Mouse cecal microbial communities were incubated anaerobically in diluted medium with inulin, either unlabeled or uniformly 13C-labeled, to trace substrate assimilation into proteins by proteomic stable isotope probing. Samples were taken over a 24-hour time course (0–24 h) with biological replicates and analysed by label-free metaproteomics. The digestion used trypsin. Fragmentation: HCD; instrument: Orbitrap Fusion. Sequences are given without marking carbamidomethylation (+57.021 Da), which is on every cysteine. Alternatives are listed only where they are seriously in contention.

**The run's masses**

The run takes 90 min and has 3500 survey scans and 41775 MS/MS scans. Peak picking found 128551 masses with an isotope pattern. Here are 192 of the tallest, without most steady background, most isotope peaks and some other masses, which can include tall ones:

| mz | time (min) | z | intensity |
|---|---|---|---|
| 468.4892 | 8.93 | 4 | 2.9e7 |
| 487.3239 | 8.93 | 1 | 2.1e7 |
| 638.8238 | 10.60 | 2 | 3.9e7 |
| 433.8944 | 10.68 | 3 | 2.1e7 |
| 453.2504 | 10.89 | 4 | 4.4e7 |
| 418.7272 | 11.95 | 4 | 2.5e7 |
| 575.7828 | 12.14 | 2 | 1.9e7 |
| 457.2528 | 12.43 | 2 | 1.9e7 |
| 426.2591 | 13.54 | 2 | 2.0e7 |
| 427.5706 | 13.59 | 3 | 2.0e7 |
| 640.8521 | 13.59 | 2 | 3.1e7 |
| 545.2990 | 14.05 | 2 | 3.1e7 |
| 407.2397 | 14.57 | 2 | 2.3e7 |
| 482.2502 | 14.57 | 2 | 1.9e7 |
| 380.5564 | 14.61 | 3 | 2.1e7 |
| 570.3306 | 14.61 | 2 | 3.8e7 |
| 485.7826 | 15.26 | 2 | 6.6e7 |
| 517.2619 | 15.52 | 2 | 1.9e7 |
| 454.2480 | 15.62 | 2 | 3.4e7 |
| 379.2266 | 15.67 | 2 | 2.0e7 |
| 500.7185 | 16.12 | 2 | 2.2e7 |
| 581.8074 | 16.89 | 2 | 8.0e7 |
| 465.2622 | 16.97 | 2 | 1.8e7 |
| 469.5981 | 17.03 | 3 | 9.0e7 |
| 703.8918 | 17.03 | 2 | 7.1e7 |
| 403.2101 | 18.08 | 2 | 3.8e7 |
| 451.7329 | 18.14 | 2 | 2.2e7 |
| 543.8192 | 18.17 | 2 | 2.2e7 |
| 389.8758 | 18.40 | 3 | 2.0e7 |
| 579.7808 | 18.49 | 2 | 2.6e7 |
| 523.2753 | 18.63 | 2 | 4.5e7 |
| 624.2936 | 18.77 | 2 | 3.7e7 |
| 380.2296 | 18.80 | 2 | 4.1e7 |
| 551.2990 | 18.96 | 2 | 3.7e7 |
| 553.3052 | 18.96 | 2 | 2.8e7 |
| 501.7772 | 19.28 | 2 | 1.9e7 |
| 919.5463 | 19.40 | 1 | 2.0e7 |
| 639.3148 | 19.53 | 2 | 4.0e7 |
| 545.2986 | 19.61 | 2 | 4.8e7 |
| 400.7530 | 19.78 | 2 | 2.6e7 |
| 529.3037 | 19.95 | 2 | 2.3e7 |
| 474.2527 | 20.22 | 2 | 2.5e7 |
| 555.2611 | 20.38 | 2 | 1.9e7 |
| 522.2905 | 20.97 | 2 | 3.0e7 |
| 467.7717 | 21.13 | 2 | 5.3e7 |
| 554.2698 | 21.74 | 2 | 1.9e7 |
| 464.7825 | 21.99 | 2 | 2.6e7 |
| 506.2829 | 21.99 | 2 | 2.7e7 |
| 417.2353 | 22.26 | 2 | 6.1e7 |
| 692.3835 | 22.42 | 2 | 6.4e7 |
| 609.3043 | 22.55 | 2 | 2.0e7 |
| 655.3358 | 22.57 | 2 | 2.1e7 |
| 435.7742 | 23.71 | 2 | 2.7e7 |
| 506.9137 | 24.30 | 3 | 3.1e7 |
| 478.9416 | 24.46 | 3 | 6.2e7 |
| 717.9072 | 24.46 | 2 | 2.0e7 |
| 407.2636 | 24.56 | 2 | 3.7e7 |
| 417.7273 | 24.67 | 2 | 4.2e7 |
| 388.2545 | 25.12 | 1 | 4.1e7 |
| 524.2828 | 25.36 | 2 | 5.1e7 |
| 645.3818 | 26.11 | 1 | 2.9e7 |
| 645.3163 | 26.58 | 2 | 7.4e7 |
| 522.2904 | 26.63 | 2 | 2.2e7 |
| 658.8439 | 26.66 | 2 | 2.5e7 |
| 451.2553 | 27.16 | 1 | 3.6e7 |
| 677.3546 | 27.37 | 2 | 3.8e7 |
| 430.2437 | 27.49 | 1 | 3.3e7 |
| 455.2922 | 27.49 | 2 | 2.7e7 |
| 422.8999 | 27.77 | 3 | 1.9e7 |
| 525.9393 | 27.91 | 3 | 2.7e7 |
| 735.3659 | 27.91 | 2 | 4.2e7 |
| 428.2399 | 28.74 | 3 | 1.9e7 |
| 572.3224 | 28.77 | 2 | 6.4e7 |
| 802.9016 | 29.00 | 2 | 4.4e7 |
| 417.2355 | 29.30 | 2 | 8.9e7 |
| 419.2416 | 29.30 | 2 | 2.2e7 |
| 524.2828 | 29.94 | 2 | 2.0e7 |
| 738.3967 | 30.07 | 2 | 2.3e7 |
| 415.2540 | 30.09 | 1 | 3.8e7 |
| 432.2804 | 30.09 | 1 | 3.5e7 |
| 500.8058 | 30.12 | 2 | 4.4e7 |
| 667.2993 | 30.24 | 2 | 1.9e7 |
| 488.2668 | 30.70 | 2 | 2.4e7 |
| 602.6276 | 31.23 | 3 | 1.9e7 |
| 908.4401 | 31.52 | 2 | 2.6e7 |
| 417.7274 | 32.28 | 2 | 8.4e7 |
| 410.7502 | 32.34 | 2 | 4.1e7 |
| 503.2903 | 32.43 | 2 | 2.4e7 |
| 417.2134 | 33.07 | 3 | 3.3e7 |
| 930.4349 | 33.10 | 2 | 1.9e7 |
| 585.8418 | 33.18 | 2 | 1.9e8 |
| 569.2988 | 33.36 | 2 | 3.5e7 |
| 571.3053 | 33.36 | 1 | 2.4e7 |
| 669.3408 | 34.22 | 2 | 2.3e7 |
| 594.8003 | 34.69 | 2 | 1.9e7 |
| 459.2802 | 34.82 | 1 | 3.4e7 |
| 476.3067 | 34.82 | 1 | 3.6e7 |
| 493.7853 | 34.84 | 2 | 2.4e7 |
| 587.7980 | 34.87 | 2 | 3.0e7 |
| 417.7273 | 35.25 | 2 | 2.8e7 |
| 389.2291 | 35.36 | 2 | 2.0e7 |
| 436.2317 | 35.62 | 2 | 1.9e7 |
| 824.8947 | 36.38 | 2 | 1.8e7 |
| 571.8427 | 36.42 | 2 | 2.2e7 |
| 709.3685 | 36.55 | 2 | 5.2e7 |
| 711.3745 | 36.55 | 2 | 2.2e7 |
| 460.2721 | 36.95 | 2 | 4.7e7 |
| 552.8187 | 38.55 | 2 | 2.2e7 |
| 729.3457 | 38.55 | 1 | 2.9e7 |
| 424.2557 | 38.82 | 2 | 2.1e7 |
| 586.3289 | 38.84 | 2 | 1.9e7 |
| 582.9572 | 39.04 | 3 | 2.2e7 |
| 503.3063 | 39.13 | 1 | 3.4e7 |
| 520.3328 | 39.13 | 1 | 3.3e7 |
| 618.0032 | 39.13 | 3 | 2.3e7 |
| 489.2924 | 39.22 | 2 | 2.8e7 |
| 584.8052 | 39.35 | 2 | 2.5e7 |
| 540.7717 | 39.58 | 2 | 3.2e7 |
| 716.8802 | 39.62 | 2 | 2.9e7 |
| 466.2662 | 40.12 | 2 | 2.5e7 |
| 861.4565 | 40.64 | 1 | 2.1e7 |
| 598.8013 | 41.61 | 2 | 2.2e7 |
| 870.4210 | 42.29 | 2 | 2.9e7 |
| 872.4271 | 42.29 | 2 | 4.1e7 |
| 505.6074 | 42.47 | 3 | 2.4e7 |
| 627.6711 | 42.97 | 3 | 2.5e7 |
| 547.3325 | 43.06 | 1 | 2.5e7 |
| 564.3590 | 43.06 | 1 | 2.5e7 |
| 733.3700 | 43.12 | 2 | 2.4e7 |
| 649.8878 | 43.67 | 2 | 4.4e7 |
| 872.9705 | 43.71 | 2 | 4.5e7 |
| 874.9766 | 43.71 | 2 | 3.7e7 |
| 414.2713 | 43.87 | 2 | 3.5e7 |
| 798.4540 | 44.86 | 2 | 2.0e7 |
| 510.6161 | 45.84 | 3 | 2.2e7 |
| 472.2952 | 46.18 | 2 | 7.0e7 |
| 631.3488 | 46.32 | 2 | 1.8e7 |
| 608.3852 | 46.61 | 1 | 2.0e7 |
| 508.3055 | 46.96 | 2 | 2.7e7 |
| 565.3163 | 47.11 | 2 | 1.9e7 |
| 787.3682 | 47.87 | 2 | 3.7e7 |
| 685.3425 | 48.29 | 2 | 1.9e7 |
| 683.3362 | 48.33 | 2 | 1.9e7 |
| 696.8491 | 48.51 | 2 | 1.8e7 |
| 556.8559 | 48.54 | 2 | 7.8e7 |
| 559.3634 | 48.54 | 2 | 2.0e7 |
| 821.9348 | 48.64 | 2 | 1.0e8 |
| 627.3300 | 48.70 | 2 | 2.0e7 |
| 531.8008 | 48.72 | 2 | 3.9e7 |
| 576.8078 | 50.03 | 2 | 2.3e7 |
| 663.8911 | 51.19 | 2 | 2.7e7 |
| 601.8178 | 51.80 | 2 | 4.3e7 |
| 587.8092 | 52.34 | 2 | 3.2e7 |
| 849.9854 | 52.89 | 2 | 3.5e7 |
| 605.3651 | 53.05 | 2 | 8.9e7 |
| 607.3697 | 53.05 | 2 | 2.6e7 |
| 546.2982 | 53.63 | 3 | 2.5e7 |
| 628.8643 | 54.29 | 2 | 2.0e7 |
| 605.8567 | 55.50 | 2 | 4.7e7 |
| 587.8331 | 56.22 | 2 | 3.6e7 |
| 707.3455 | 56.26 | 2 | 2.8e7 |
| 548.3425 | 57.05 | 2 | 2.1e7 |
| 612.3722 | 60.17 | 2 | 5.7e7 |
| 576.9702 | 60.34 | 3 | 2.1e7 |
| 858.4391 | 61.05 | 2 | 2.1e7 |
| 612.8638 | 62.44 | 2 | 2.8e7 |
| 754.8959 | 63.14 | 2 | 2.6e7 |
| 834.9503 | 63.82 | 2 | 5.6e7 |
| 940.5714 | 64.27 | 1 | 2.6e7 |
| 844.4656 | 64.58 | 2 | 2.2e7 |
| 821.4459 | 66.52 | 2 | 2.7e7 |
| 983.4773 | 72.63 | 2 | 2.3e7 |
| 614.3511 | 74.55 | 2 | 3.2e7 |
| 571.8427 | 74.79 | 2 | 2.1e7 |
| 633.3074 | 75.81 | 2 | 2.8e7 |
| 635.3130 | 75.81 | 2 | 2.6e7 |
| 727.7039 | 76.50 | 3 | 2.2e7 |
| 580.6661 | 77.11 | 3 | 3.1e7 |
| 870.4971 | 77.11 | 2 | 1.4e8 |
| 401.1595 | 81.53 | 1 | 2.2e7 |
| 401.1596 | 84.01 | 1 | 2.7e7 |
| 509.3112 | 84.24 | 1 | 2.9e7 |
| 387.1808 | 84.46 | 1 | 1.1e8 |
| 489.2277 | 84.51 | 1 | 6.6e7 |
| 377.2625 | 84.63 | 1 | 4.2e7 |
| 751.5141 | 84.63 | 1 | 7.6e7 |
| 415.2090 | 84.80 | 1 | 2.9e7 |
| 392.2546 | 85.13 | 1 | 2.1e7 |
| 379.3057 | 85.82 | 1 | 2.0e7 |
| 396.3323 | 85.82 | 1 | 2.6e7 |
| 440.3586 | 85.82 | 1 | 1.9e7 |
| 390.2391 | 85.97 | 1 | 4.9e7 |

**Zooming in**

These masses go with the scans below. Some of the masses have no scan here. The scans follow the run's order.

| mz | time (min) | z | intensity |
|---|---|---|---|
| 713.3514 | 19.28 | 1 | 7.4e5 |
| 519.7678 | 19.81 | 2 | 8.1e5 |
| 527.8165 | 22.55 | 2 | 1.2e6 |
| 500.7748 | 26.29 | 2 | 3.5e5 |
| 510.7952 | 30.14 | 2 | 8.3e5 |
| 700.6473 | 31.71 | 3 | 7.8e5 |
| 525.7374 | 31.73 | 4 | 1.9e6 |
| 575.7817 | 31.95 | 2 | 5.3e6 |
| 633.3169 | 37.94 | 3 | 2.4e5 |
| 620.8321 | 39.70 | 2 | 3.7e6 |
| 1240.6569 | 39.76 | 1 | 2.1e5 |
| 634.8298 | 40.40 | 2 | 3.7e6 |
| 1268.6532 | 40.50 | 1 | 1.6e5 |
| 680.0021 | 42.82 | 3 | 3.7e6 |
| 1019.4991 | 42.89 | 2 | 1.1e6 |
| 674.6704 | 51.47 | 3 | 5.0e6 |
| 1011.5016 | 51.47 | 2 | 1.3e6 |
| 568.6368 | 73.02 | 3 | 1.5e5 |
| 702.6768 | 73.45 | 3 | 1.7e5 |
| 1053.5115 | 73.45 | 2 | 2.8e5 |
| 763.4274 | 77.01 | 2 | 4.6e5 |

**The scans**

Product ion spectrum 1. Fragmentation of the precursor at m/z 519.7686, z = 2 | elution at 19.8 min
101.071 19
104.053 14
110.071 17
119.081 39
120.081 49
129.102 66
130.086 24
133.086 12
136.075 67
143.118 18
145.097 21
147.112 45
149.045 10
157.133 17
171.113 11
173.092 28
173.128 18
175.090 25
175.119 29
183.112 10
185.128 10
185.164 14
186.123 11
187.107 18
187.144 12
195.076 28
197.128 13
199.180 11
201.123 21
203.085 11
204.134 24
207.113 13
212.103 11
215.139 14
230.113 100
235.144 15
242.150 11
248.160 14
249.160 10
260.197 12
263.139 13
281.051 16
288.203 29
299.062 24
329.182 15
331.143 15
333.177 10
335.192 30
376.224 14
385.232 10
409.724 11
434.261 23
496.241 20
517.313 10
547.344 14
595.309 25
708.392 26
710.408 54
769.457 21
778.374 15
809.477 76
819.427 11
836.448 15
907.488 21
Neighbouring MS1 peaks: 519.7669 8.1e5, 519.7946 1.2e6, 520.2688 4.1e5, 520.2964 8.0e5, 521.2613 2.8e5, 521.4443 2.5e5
Assignment: MAQIVYEGK
ID confidence: 99%
Lower-ranked matches: n/a
Peaks accounted for:
  101.071 immonium Q
  104.053 immonium M
  129.102 y1-H2O
  130.086 y1-NH3
  136.075 immonium Y
  147.112 y1
  175.090 a2
  186.123 y2-H2O
  187.107 y2-NH3
  203.085 b2
  204.134 y2
  331.143 b3
  333.177 y3
  376.224 int IVY
  409.724 y7-H2O 2+
  496.241 y4
  595.309 y5
  708.392 y6
  819.427 y7-NH3
  836.448 y7
  907.488 y8

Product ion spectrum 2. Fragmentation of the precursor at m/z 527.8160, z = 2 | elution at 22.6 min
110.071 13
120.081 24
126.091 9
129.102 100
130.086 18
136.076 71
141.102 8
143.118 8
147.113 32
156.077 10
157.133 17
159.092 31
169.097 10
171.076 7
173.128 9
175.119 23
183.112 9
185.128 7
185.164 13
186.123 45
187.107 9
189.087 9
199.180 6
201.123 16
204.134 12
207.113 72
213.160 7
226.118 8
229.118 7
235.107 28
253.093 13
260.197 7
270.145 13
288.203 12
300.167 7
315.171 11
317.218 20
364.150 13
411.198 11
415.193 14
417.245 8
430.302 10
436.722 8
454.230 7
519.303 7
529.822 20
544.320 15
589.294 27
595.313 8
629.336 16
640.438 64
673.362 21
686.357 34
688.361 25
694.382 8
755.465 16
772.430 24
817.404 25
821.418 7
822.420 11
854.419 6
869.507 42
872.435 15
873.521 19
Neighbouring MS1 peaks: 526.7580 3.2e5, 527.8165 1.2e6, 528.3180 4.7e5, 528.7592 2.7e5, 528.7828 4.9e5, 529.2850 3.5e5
Assignment: GKNDPLLGLK
ID confidence: 99%
Lower-ranked matches: n/a
Peaks accounted for:
  129.102 y1-H2O
  130.086 y1-NH3
  147.113 y1
  169.097 b2-NH3
  186.123 b2
  260.197 y2
  300.167 b3
  317.218 y3
  415.193 b4
  430.302 y4
  519.303 precursor-NH3 2+
  640.438 y6
  755.465 y7
  869.507 y8
Probably co-isolated: AYEVGDEIR, 2+, precursor 526.26. Ions: y1 175.119, b2 235.107, y2 288.203, b3 364.150, y3 417.245, y5 589.294, y6 688.361, y7 817.404

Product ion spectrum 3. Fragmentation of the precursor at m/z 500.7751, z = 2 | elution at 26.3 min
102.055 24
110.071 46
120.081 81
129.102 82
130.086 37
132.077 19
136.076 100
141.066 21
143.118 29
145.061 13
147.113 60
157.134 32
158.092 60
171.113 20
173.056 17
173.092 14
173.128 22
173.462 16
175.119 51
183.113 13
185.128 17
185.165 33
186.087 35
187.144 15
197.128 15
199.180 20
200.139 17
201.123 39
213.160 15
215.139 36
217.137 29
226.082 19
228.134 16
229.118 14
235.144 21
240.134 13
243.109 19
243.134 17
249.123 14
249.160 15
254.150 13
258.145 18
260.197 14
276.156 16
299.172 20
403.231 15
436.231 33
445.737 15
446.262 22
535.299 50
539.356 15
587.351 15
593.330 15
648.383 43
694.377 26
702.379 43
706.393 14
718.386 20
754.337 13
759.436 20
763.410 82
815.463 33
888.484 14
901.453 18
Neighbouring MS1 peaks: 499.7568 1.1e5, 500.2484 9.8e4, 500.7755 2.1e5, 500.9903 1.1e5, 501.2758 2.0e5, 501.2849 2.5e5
Assignment: NALDAINAAK
ID confidence: 99%
Lower-ranked matches: n/a
Peaks accounted for:
  129.102 y1-H2O
  130.086 y1-NH3
  147.113 y1
  158.092 a2
  186.087 b2
  200.139 y2-H2O
  201.123 y2-NH3
  299.172 b3
  403.231 y4
  587.351 y6
  702.379 y7
  815.463 y8

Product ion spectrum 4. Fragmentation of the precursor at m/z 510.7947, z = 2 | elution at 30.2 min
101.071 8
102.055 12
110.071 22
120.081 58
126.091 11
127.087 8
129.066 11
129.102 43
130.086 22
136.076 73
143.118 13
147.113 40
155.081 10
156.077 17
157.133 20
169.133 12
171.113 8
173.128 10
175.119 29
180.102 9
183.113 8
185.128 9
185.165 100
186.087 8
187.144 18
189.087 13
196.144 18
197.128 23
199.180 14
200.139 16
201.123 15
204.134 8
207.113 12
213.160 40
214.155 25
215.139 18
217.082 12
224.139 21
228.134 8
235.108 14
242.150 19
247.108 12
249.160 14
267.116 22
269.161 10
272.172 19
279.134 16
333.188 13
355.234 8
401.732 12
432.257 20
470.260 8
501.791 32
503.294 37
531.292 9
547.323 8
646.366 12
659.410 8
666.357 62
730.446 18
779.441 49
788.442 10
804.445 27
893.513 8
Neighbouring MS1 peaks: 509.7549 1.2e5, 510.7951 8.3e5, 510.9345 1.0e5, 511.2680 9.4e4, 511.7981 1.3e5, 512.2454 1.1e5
Assignment: QLIYAVTGR
ID confidence: 99%
Lower-ranked matches: n/a
Peaks accounted for:
  101.071 a1
  136.076 immonium Y
  175.119 y1
  214.155 a2
  224.139 b2-H2O
  242.150 b2
  333.188 y3
  355.234 b3
  432.257 y4
  501.791 precursor-H2O 2+
  503.294 y5
  666.357 y6
  779.441 y7

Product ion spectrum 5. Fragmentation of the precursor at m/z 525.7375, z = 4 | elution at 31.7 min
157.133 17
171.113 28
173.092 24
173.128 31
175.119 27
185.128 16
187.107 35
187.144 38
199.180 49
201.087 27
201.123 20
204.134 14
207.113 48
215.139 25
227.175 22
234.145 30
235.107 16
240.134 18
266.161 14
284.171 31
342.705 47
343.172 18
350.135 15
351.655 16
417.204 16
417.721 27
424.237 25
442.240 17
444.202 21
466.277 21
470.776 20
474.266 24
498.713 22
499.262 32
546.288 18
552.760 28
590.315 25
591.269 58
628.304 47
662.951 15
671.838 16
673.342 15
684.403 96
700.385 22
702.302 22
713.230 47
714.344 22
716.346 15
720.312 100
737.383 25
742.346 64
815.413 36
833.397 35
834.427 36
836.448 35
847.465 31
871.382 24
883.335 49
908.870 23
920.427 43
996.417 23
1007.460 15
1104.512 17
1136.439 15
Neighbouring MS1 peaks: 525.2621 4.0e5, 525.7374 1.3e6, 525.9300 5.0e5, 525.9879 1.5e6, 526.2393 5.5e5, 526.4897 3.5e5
Assignment: LGICGEHGGDPSSIEFCHK
ID confidence: 99%
Lower-ranked matches: n/a
Peaks accounted for:
  171.113 b2
  266.161 y2-H2O
  284.171 y2
  351.655 y5-H2O 2+
  417.204 y6 2+
  444.202 y3
  498.713 b10 2+
  552.760 y9 2+
  591.269 y4
  662.951 y18 3+
  702.302 y5-H2O
  720.312 y5
  833.397 y6
  920.427 y7
  996.417 b10
  1007.460 y8
  1104.512 y9

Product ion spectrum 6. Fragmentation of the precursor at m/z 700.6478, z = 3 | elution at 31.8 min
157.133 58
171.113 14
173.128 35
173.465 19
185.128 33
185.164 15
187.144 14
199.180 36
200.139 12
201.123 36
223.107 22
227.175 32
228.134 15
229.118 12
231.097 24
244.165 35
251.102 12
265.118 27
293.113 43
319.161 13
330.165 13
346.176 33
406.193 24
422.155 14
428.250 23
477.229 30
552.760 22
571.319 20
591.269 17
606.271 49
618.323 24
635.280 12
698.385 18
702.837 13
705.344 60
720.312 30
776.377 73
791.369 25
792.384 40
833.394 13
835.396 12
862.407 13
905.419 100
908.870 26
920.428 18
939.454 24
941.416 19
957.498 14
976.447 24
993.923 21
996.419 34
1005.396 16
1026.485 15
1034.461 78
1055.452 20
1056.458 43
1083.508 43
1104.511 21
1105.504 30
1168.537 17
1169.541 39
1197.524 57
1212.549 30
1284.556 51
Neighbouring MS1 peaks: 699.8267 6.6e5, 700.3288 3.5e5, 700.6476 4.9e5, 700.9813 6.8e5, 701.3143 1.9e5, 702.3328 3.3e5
Same neutral mass as scan 5, at another charge and at about the same time. Shared peaks include that scan's b2, b10, y4, y5, y6, y7, y9 and y9 2+.
Assignment: LGICGEHGGDPSSIEFCHK
ID confidence: 90%
Lower-ranked matches: n/a
Peaks accounted for:
  171.113 b2
  552.760 y9 2+
  591.269 y4
  720.312 y5
  833.394 y6
  920.428 y7
  993.923 y18 2+
  996.419 b10
  1104.511 y9

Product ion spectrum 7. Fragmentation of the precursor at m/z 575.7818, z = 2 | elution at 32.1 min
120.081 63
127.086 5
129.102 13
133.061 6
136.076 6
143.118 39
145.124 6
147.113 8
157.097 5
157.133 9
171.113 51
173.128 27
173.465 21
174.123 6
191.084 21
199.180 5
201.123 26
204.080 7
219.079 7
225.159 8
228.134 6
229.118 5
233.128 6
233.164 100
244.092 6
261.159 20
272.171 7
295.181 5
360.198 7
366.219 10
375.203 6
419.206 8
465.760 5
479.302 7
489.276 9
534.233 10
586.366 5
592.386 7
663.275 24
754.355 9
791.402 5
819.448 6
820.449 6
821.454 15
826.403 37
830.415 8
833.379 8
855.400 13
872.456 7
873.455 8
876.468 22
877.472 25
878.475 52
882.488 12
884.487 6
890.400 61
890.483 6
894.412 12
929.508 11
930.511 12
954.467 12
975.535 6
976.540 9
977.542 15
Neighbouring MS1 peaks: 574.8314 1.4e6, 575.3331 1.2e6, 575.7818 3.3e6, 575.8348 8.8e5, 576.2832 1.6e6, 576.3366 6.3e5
Assignment: FLGGIEDM(ox)PR
ID confidence: 99%
Lower-ranked matches: n/a
Peaks accounted for:
  120.081 immonium F
  228.134 int LGG
  233.164 a2
  261.159 b2
  272.171 y2
  375.203 b4
  419.206 y3
  534.233 y4
  663.275 y5
  826.403 y8-CH4SO
  833.379 y7
  890.400 y8

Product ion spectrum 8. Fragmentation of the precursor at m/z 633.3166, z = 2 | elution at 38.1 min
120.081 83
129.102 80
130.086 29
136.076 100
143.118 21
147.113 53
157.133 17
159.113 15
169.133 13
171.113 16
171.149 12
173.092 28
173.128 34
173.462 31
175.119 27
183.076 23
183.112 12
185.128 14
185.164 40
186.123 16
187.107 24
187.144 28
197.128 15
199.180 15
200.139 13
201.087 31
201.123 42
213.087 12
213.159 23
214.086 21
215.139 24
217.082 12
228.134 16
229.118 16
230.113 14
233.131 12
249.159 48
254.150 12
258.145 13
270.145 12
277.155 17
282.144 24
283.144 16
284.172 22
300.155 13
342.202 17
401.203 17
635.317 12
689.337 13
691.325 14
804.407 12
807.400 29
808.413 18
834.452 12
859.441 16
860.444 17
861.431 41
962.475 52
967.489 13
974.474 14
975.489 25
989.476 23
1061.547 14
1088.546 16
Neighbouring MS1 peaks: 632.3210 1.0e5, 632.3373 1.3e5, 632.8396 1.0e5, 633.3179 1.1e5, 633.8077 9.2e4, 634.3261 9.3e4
Assignment: LYENLIDEEK
ID confidence: 40%
Lower-ranked matches: LYENIIDEEK (confidence 10%)
Peaks accounted for (best match):
  129.102 y1-H2O
  130.086 y1-NH3
  136.076 immonium Y
  147.113 y1
  249.159 a2
  258.145 y2-H2O
  277.155 b2
  342.202 int LID
  860.444 y7
  861.431 b7
  989.476 y8

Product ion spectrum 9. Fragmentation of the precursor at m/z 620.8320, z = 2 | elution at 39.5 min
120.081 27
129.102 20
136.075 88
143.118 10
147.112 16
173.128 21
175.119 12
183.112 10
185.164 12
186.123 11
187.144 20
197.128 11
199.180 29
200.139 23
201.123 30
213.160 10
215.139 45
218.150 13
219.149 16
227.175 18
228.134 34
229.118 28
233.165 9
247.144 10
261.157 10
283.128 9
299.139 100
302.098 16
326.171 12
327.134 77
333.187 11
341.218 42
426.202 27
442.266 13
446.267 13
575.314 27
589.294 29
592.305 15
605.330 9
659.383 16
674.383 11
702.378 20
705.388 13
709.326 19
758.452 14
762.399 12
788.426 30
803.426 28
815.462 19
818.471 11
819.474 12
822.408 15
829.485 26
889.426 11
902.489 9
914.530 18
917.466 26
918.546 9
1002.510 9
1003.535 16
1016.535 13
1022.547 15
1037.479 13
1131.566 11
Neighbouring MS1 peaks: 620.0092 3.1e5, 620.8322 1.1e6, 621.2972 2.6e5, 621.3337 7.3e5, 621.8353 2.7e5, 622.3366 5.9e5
Assignment: YYVLLGAQDAK
ID confidence: 99%
Lower-ranked matches: n/a
Peaks accounted for:
  129.102 y1-H2O
  136.075 immonium Y
  147.112 y1
  200.139 y2-H2O
  201.123 y2-NH3
  218.150 y2
  299.139 a2
  327.134 b2
  426.202 b3
  589.294 y6
  702.378 y7
  815.462 y8
  914.530 y9

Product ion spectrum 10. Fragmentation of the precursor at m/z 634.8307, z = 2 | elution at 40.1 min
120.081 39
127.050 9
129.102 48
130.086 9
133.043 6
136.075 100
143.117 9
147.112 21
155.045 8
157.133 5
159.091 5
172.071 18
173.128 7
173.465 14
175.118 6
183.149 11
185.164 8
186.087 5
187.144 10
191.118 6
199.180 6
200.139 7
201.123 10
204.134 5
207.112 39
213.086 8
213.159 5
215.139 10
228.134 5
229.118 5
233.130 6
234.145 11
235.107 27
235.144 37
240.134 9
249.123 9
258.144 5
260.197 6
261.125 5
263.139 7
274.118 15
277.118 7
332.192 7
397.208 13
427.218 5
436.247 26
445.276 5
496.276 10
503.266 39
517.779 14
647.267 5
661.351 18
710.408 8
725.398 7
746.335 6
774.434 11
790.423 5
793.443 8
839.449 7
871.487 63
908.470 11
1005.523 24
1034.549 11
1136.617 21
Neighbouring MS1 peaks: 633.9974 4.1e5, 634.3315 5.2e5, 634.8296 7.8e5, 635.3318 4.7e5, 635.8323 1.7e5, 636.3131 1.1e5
Assignment: YVPDGDYVVIK selected as M+1
ID confidence: 99%
Lower-ranked matches: n/a
Peaks accounted for:
  129.102 y1-H2O
  130.086 y1-NH3
  136.075 immonium Y
  147.112 y1
  235.144 a2
  260.197 y2
  263.139 b2
  332.192 a3
  503.266 y9 2+
  647.267 b6
  793.443 y7
  908.470 y8
  1005.523 y9

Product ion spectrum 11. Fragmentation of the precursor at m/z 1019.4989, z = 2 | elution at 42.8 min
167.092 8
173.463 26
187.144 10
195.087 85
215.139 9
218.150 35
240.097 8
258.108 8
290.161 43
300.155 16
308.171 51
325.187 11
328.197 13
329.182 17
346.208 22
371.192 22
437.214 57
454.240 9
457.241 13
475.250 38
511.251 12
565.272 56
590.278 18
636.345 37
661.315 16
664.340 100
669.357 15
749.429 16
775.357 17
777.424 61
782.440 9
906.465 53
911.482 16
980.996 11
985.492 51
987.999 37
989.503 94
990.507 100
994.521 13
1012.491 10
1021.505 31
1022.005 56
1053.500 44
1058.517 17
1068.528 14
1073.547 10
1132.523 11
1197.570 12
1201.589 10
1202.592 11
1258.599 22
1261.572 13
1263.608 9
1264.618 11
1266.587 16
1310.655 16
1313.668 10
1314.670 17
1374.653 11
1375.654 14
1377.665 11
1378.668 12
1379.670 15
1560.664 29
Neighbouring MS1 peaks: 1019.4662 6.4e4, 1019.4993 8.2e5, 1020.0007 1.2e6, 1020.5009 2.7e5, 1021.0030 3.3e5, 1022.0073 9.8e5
Assignment: HGLEQVIEM(ox)PLNADEQAK
ID confidence: 99%
Lower-ranked matches: n/a
Peaks accounted for:
  167.092 a2
  195.087 b2
  218.150 y2
  240.097 int EQ-H2O
  258.108 int EQ
  290.161 b3-H2O
  300.155 int GLE
  308.171 b3
  325.187 int PLN
  328.197 y3-H2O
  329.182 y3-NH3
  346.208 y3
  371.192 int LEQ
  437.214 b4
  457.241 y4-H2O
  475.250 y4
  511.251 int PLNAD
  565.272 b5
  590.278 y5
  636.345 a6
  661.315 y6
  664.340 b6
  749.429 a7
  775.357 y7
  777.424 b7
  906.465 b8
  985.492 y9
  989.503 b9-CH4SO
  990.507 b9-CH4SO iso1
  1053.500 b9
  1068.528 y10-CH4SO
  1132.523 y10
  1197.570 y11-CH4SO
  1261.572 y11
  1310.655 y12-CH4SO
  1374.653 y12
  1375.654 y12 iso1

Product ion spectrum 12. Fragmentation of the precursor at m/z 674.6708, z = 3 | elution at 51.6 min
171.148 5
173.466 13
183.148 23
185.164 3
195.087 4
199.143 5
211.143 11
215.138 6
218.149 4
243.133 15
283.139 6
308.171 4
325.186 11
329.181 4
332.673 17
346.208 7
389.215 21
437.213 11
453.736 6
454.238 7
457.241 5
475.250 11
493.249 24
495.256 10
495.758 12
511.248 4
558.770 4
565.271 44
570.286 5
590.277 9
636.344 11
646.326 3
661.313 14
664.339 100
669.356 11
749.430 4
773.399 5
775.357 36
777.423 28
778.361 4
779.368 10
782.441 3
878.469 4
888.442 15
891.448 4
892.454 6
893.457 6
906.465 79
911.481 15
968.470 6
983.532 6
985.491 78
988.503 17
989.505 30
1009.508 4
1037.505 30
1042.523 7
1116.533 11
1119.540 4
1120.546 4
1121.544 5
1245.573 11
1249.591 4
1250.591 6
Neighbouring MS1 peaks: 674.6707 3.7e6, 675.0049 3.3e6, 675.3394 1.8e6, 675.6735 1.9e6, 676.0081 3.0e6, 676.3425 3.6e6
Against scan 11, this peptide measures about 15.99 Da lighter. Recurring here: scan 11's b8, y2, y3, y4, y5, y6, y7 and y9. Moved by the same mass: that scan's b9 to 1037.505, y10 to 1116.533, y11 to 1245.573.
Assignment: HGLEQVIEMPLNADEQAK
ID confidence: 99%
Lower-ranked matches: n/a
Peaks accounted for:
  183.148 int PL-CO
  195.087 b2
  211.143 int PL
  215.138 int LE-CO
  218.149 y2
  243.133 int LE
  283.139 b5 2+
  308.171 b3
  325.186 int PLN
  329.181 y3-NH3
  332.673 b6 2+
  346.208 y3
  389.215 b7 2+
  437.213 b4
  453.736 b8 2+
  457.241 y4-H2O
  475.250 y4
  493.249 y9 2+
  511.248 int PLNAD
  558.770 y10 2+
  565.271 b5
  590.277 y5
  636.344 a6
  646.326 b6-H2O
  661.313 y6
  664.339 b6
  749.430 a7
  775.357 y7
  777.423 b7
  878.469 a8
  888.442 y8
  906.465 b8
  968.470 y9-NH3
  985.491 y9
  1009.508 a9
  1037.505 b9
  1116.533 y10
  1245.573 y11

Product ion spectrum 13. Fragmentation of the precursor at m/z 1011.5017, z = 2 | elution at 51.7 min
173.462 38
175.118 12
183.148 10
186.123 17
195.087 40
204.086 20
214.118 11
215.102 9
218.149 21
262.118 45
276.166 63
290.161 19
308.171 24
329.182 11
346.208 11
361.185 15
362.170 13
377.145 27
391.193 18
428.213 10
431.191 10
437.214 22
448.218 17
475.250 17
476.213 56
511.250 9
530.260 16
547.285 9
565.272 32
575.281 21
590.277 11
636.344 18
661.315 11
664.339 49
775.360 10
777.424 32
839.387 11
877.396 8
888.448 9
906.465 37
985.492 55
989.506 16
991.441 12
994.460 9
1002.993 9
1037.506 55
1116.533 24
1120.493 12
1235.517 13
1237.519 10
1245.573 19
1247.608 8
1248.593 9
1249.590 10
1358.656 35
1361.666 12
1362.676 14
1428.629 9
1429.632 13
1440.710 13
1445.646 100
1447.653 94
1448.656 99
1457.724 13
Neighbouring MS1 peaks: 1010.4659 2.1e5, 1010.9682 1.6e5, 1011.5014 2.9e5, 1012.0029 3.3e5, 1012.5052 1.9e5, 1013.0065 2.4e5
The same neutral mass as scan 12, in a different charge state and at about the same time. The peaks in common include scan 12's y4, y5, y6, y7, y8, y9, y10 and y11.
Assignment: HGLEQVIEMPLNADEQAK
ID confidence: 99%
Lower-ranked matches: n/a
Peaks accounted for:
  195.087 b2
  218.149 y2
  290.161 b3-H2O
  308.171 b3
  329.182 y3-NH3
  346.208 y3
  428.213 int GLEQ
  437.214 b4
  475.250 y4
  511.250 int PLNAD
  565.272 b5
  590.277 y5
  636.344 a6
  661.315 y6
  664.339 b6
  775.360 y7
  777.424 b7
  888.448 y8
  906.465 b8
  985.492 y9
  1002.993 precursor-NH3 2+
  1037.506 b9
  1116.533 y10
  1245.573 y11
  1358.656 y12
  1440.710 y13-NH3
  1457.724 y13

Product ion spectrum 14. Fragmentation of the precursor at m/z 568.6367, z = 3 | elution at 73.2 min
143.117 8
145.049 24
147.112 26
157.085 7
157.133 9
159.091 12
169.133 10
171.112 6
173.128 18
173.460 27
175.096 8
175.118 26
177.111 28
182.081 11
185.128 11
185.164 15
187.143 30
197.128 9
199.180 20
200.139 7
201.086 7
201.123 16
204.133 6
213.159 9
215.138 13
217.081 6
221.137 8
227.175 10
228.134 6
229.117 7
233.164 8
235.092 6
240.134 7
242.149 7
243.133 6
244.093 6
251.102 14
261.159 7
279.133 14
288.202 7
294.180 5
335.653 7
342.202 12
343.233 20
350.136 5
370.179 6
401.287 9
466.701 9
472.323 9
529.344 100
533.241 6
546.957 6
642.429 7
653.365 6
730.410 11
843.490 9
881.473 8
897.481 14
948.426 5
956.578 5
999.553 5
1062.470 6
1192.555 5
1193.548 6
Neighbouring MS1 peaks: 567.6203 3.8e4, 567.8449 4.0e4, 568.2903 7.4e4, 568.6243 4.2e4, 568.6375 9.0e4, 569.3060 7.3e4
Assignment: ILDYAEAGDNIGALLR
ID confidence: 50%
Lower-ranked matches: LLDYAEAGDNIGALLR (confidence 50%)
Peaks accounted for (best match):
  175.118 y1
  199.180 a2
  227.175 b2
  242.149 int IGA
  244.093 int AGD
  288.202 y2
  342.202 b3
  350.136 int DYA
  401.287 y3
  472.323 y4
  529.344 y5
  642.429 y6
  948.426 b9
  999.553 y10
  1062.470 b10

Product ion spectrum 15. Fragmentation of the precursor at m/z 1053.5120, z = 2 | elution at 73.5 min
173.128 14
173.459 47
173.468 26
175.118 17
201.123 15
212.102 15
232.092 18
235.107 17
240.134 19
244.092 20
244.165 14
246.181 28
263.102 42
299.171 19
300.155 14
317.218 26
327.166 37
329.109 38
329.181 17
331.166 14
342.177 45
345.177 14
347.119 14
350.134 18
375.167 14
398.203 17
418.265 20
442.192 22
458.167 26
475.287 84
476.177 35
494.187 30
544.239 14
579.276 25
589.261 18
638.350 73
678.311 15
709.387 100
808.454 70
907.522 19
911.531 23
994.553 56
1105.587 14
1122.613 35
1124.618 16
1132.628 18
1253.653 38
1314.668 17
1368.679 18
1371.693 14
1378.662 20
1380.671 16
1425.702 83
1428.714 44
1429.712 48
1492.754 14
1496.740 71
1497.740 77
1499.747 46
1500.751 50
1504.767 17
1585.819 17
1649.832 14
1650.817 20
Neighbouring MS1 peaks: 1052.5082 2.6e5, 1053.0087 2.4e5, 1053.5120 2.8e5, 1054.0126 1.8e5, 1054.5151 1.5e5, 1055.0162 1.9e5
Assignment: FDSGSIAGDMQSVVAYGTAVK selected as M+3
ID confidence: 99%
Lower-ranked matches: n/a
Peaks accounted for:
  173.128 int SI-CO
  201.123 int SI
  232.092 int SGS
  235.107 a2
  244.092 int AGD
  246.181 y2
  263.102 b2
  317.218 y3
  329.181 int GSIA
  345.177 int SGSI
  347.119 int DSGS
  350.134 b3
  418.265 y4
  475.287 y5
  476.177 b5-H2O
  494.187 b5
  589.261 b6-H2O
  638.350 y6
  678.311 b7
  709.387 y7
  808.454 y8
  907.522 y9
  994.553 y10
  1105.587 y11-NH3
  1122.613 y11
  1253.653 y12
  1368.679 y13
  1425.702 y14
  1496.740 y15
  1497.740 y15 iso1

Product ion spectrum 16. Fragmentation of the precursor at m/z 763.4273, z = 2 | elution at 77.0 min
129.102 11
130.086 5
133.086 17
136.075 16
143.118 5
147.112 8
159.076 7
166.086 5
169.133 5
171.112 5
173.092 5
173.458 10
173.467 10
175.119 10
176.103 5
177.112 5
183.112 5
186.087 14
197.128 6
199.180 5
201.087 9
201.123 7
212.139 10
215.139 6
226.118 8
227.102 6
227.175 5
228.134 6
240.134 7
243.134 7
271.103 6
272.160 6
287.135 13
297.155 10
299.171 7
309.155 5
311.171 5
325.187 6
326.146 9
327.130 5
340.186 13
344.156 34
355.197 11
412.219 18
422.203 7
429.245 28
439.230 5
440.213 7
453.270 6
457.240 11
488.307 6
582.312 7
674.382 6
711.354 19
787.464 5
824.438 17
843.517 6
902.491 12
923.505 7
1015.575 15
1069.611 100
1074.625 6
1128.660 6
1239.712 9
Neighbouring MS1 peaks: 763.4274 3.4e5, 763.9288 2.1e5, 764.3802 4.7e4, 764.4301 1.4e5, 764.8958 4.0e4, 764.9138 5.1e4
Assignment: TGQGIPELLEEIVK
ID confidence: 99%
Lower-ranked matches: n/a
Peaks accounted for:
  129.102 y1-H2O
  130.086 y1-NH3
  147.112 y1
  159.076 b2
  287.135 b3
  299.171 int QGI
  326.146 b4-H2O
  327.130 b4-NH3
  340.186 int IPE
  344.156 b4
  429.245 a5
  439.230 b5-H2O
  440.213 b5-NH3
  453.270 int IPEL
  457.240 b5
  488.307 y4
  582.312 int PELLE
  711.354 int PELLEE
  843.517 y7
  1069.611 y9
  1239.712 y11

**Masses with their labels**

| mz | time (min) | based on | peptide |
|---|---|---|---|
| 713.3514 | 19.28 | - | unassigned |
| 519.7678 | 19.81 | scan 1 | MAQIVYEGK |
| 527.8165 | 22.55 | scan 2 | GKNDPLLGLK |
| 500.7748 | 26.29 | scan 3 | NALDAINAAK |
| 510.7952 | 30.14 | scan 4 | QLIYAVTGR |
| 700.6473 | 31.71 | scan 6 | LGICGEHGGDPSSIEFCHK |
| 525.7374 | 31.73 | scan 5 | LGICGEHGGDPSSIEFCHK |
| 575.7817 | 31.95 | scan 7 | FLGGIEDM(ox)PR |
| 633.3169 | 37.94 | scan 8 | LYENLIDEEK (only a guess) |
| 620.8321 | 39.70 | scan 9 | YYVLLGAQDAK |
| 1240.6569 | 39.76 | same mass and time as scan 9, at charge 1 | YYVLLGAQDAK |
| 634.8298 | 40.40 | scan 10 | YVPDGDYVVIK selected as M+1 |
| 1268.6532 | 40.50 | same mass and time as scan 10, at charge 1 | YVPDGDYVVIK selected as M+1 |
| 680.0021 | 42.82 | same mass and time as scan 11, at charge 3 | HGLEQVIEM(ox)PLNADEQAK |
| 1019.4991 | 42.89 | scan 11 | HGLEQVIEM(ox)PLNADEQAK |
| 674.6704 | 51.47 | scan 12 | HGLEQVIEMPLNADEQAK |
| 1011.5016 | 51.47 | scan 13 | HGLEQVIEMPLNADEQAK |
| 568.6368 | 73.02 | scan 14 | ILDYAEAGDNIGALLR (I or L uncertain) |
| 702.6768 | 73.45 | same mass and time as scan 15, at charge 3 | FDSGSIAGDMQSVVAYGTAVK selected as M+3 |
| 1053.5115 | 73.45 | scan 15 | FDSGSIAGDMQSVVAYGTAVK selected as M+3 |
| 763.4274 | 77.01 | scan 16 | TGQGIPELLEEIVK |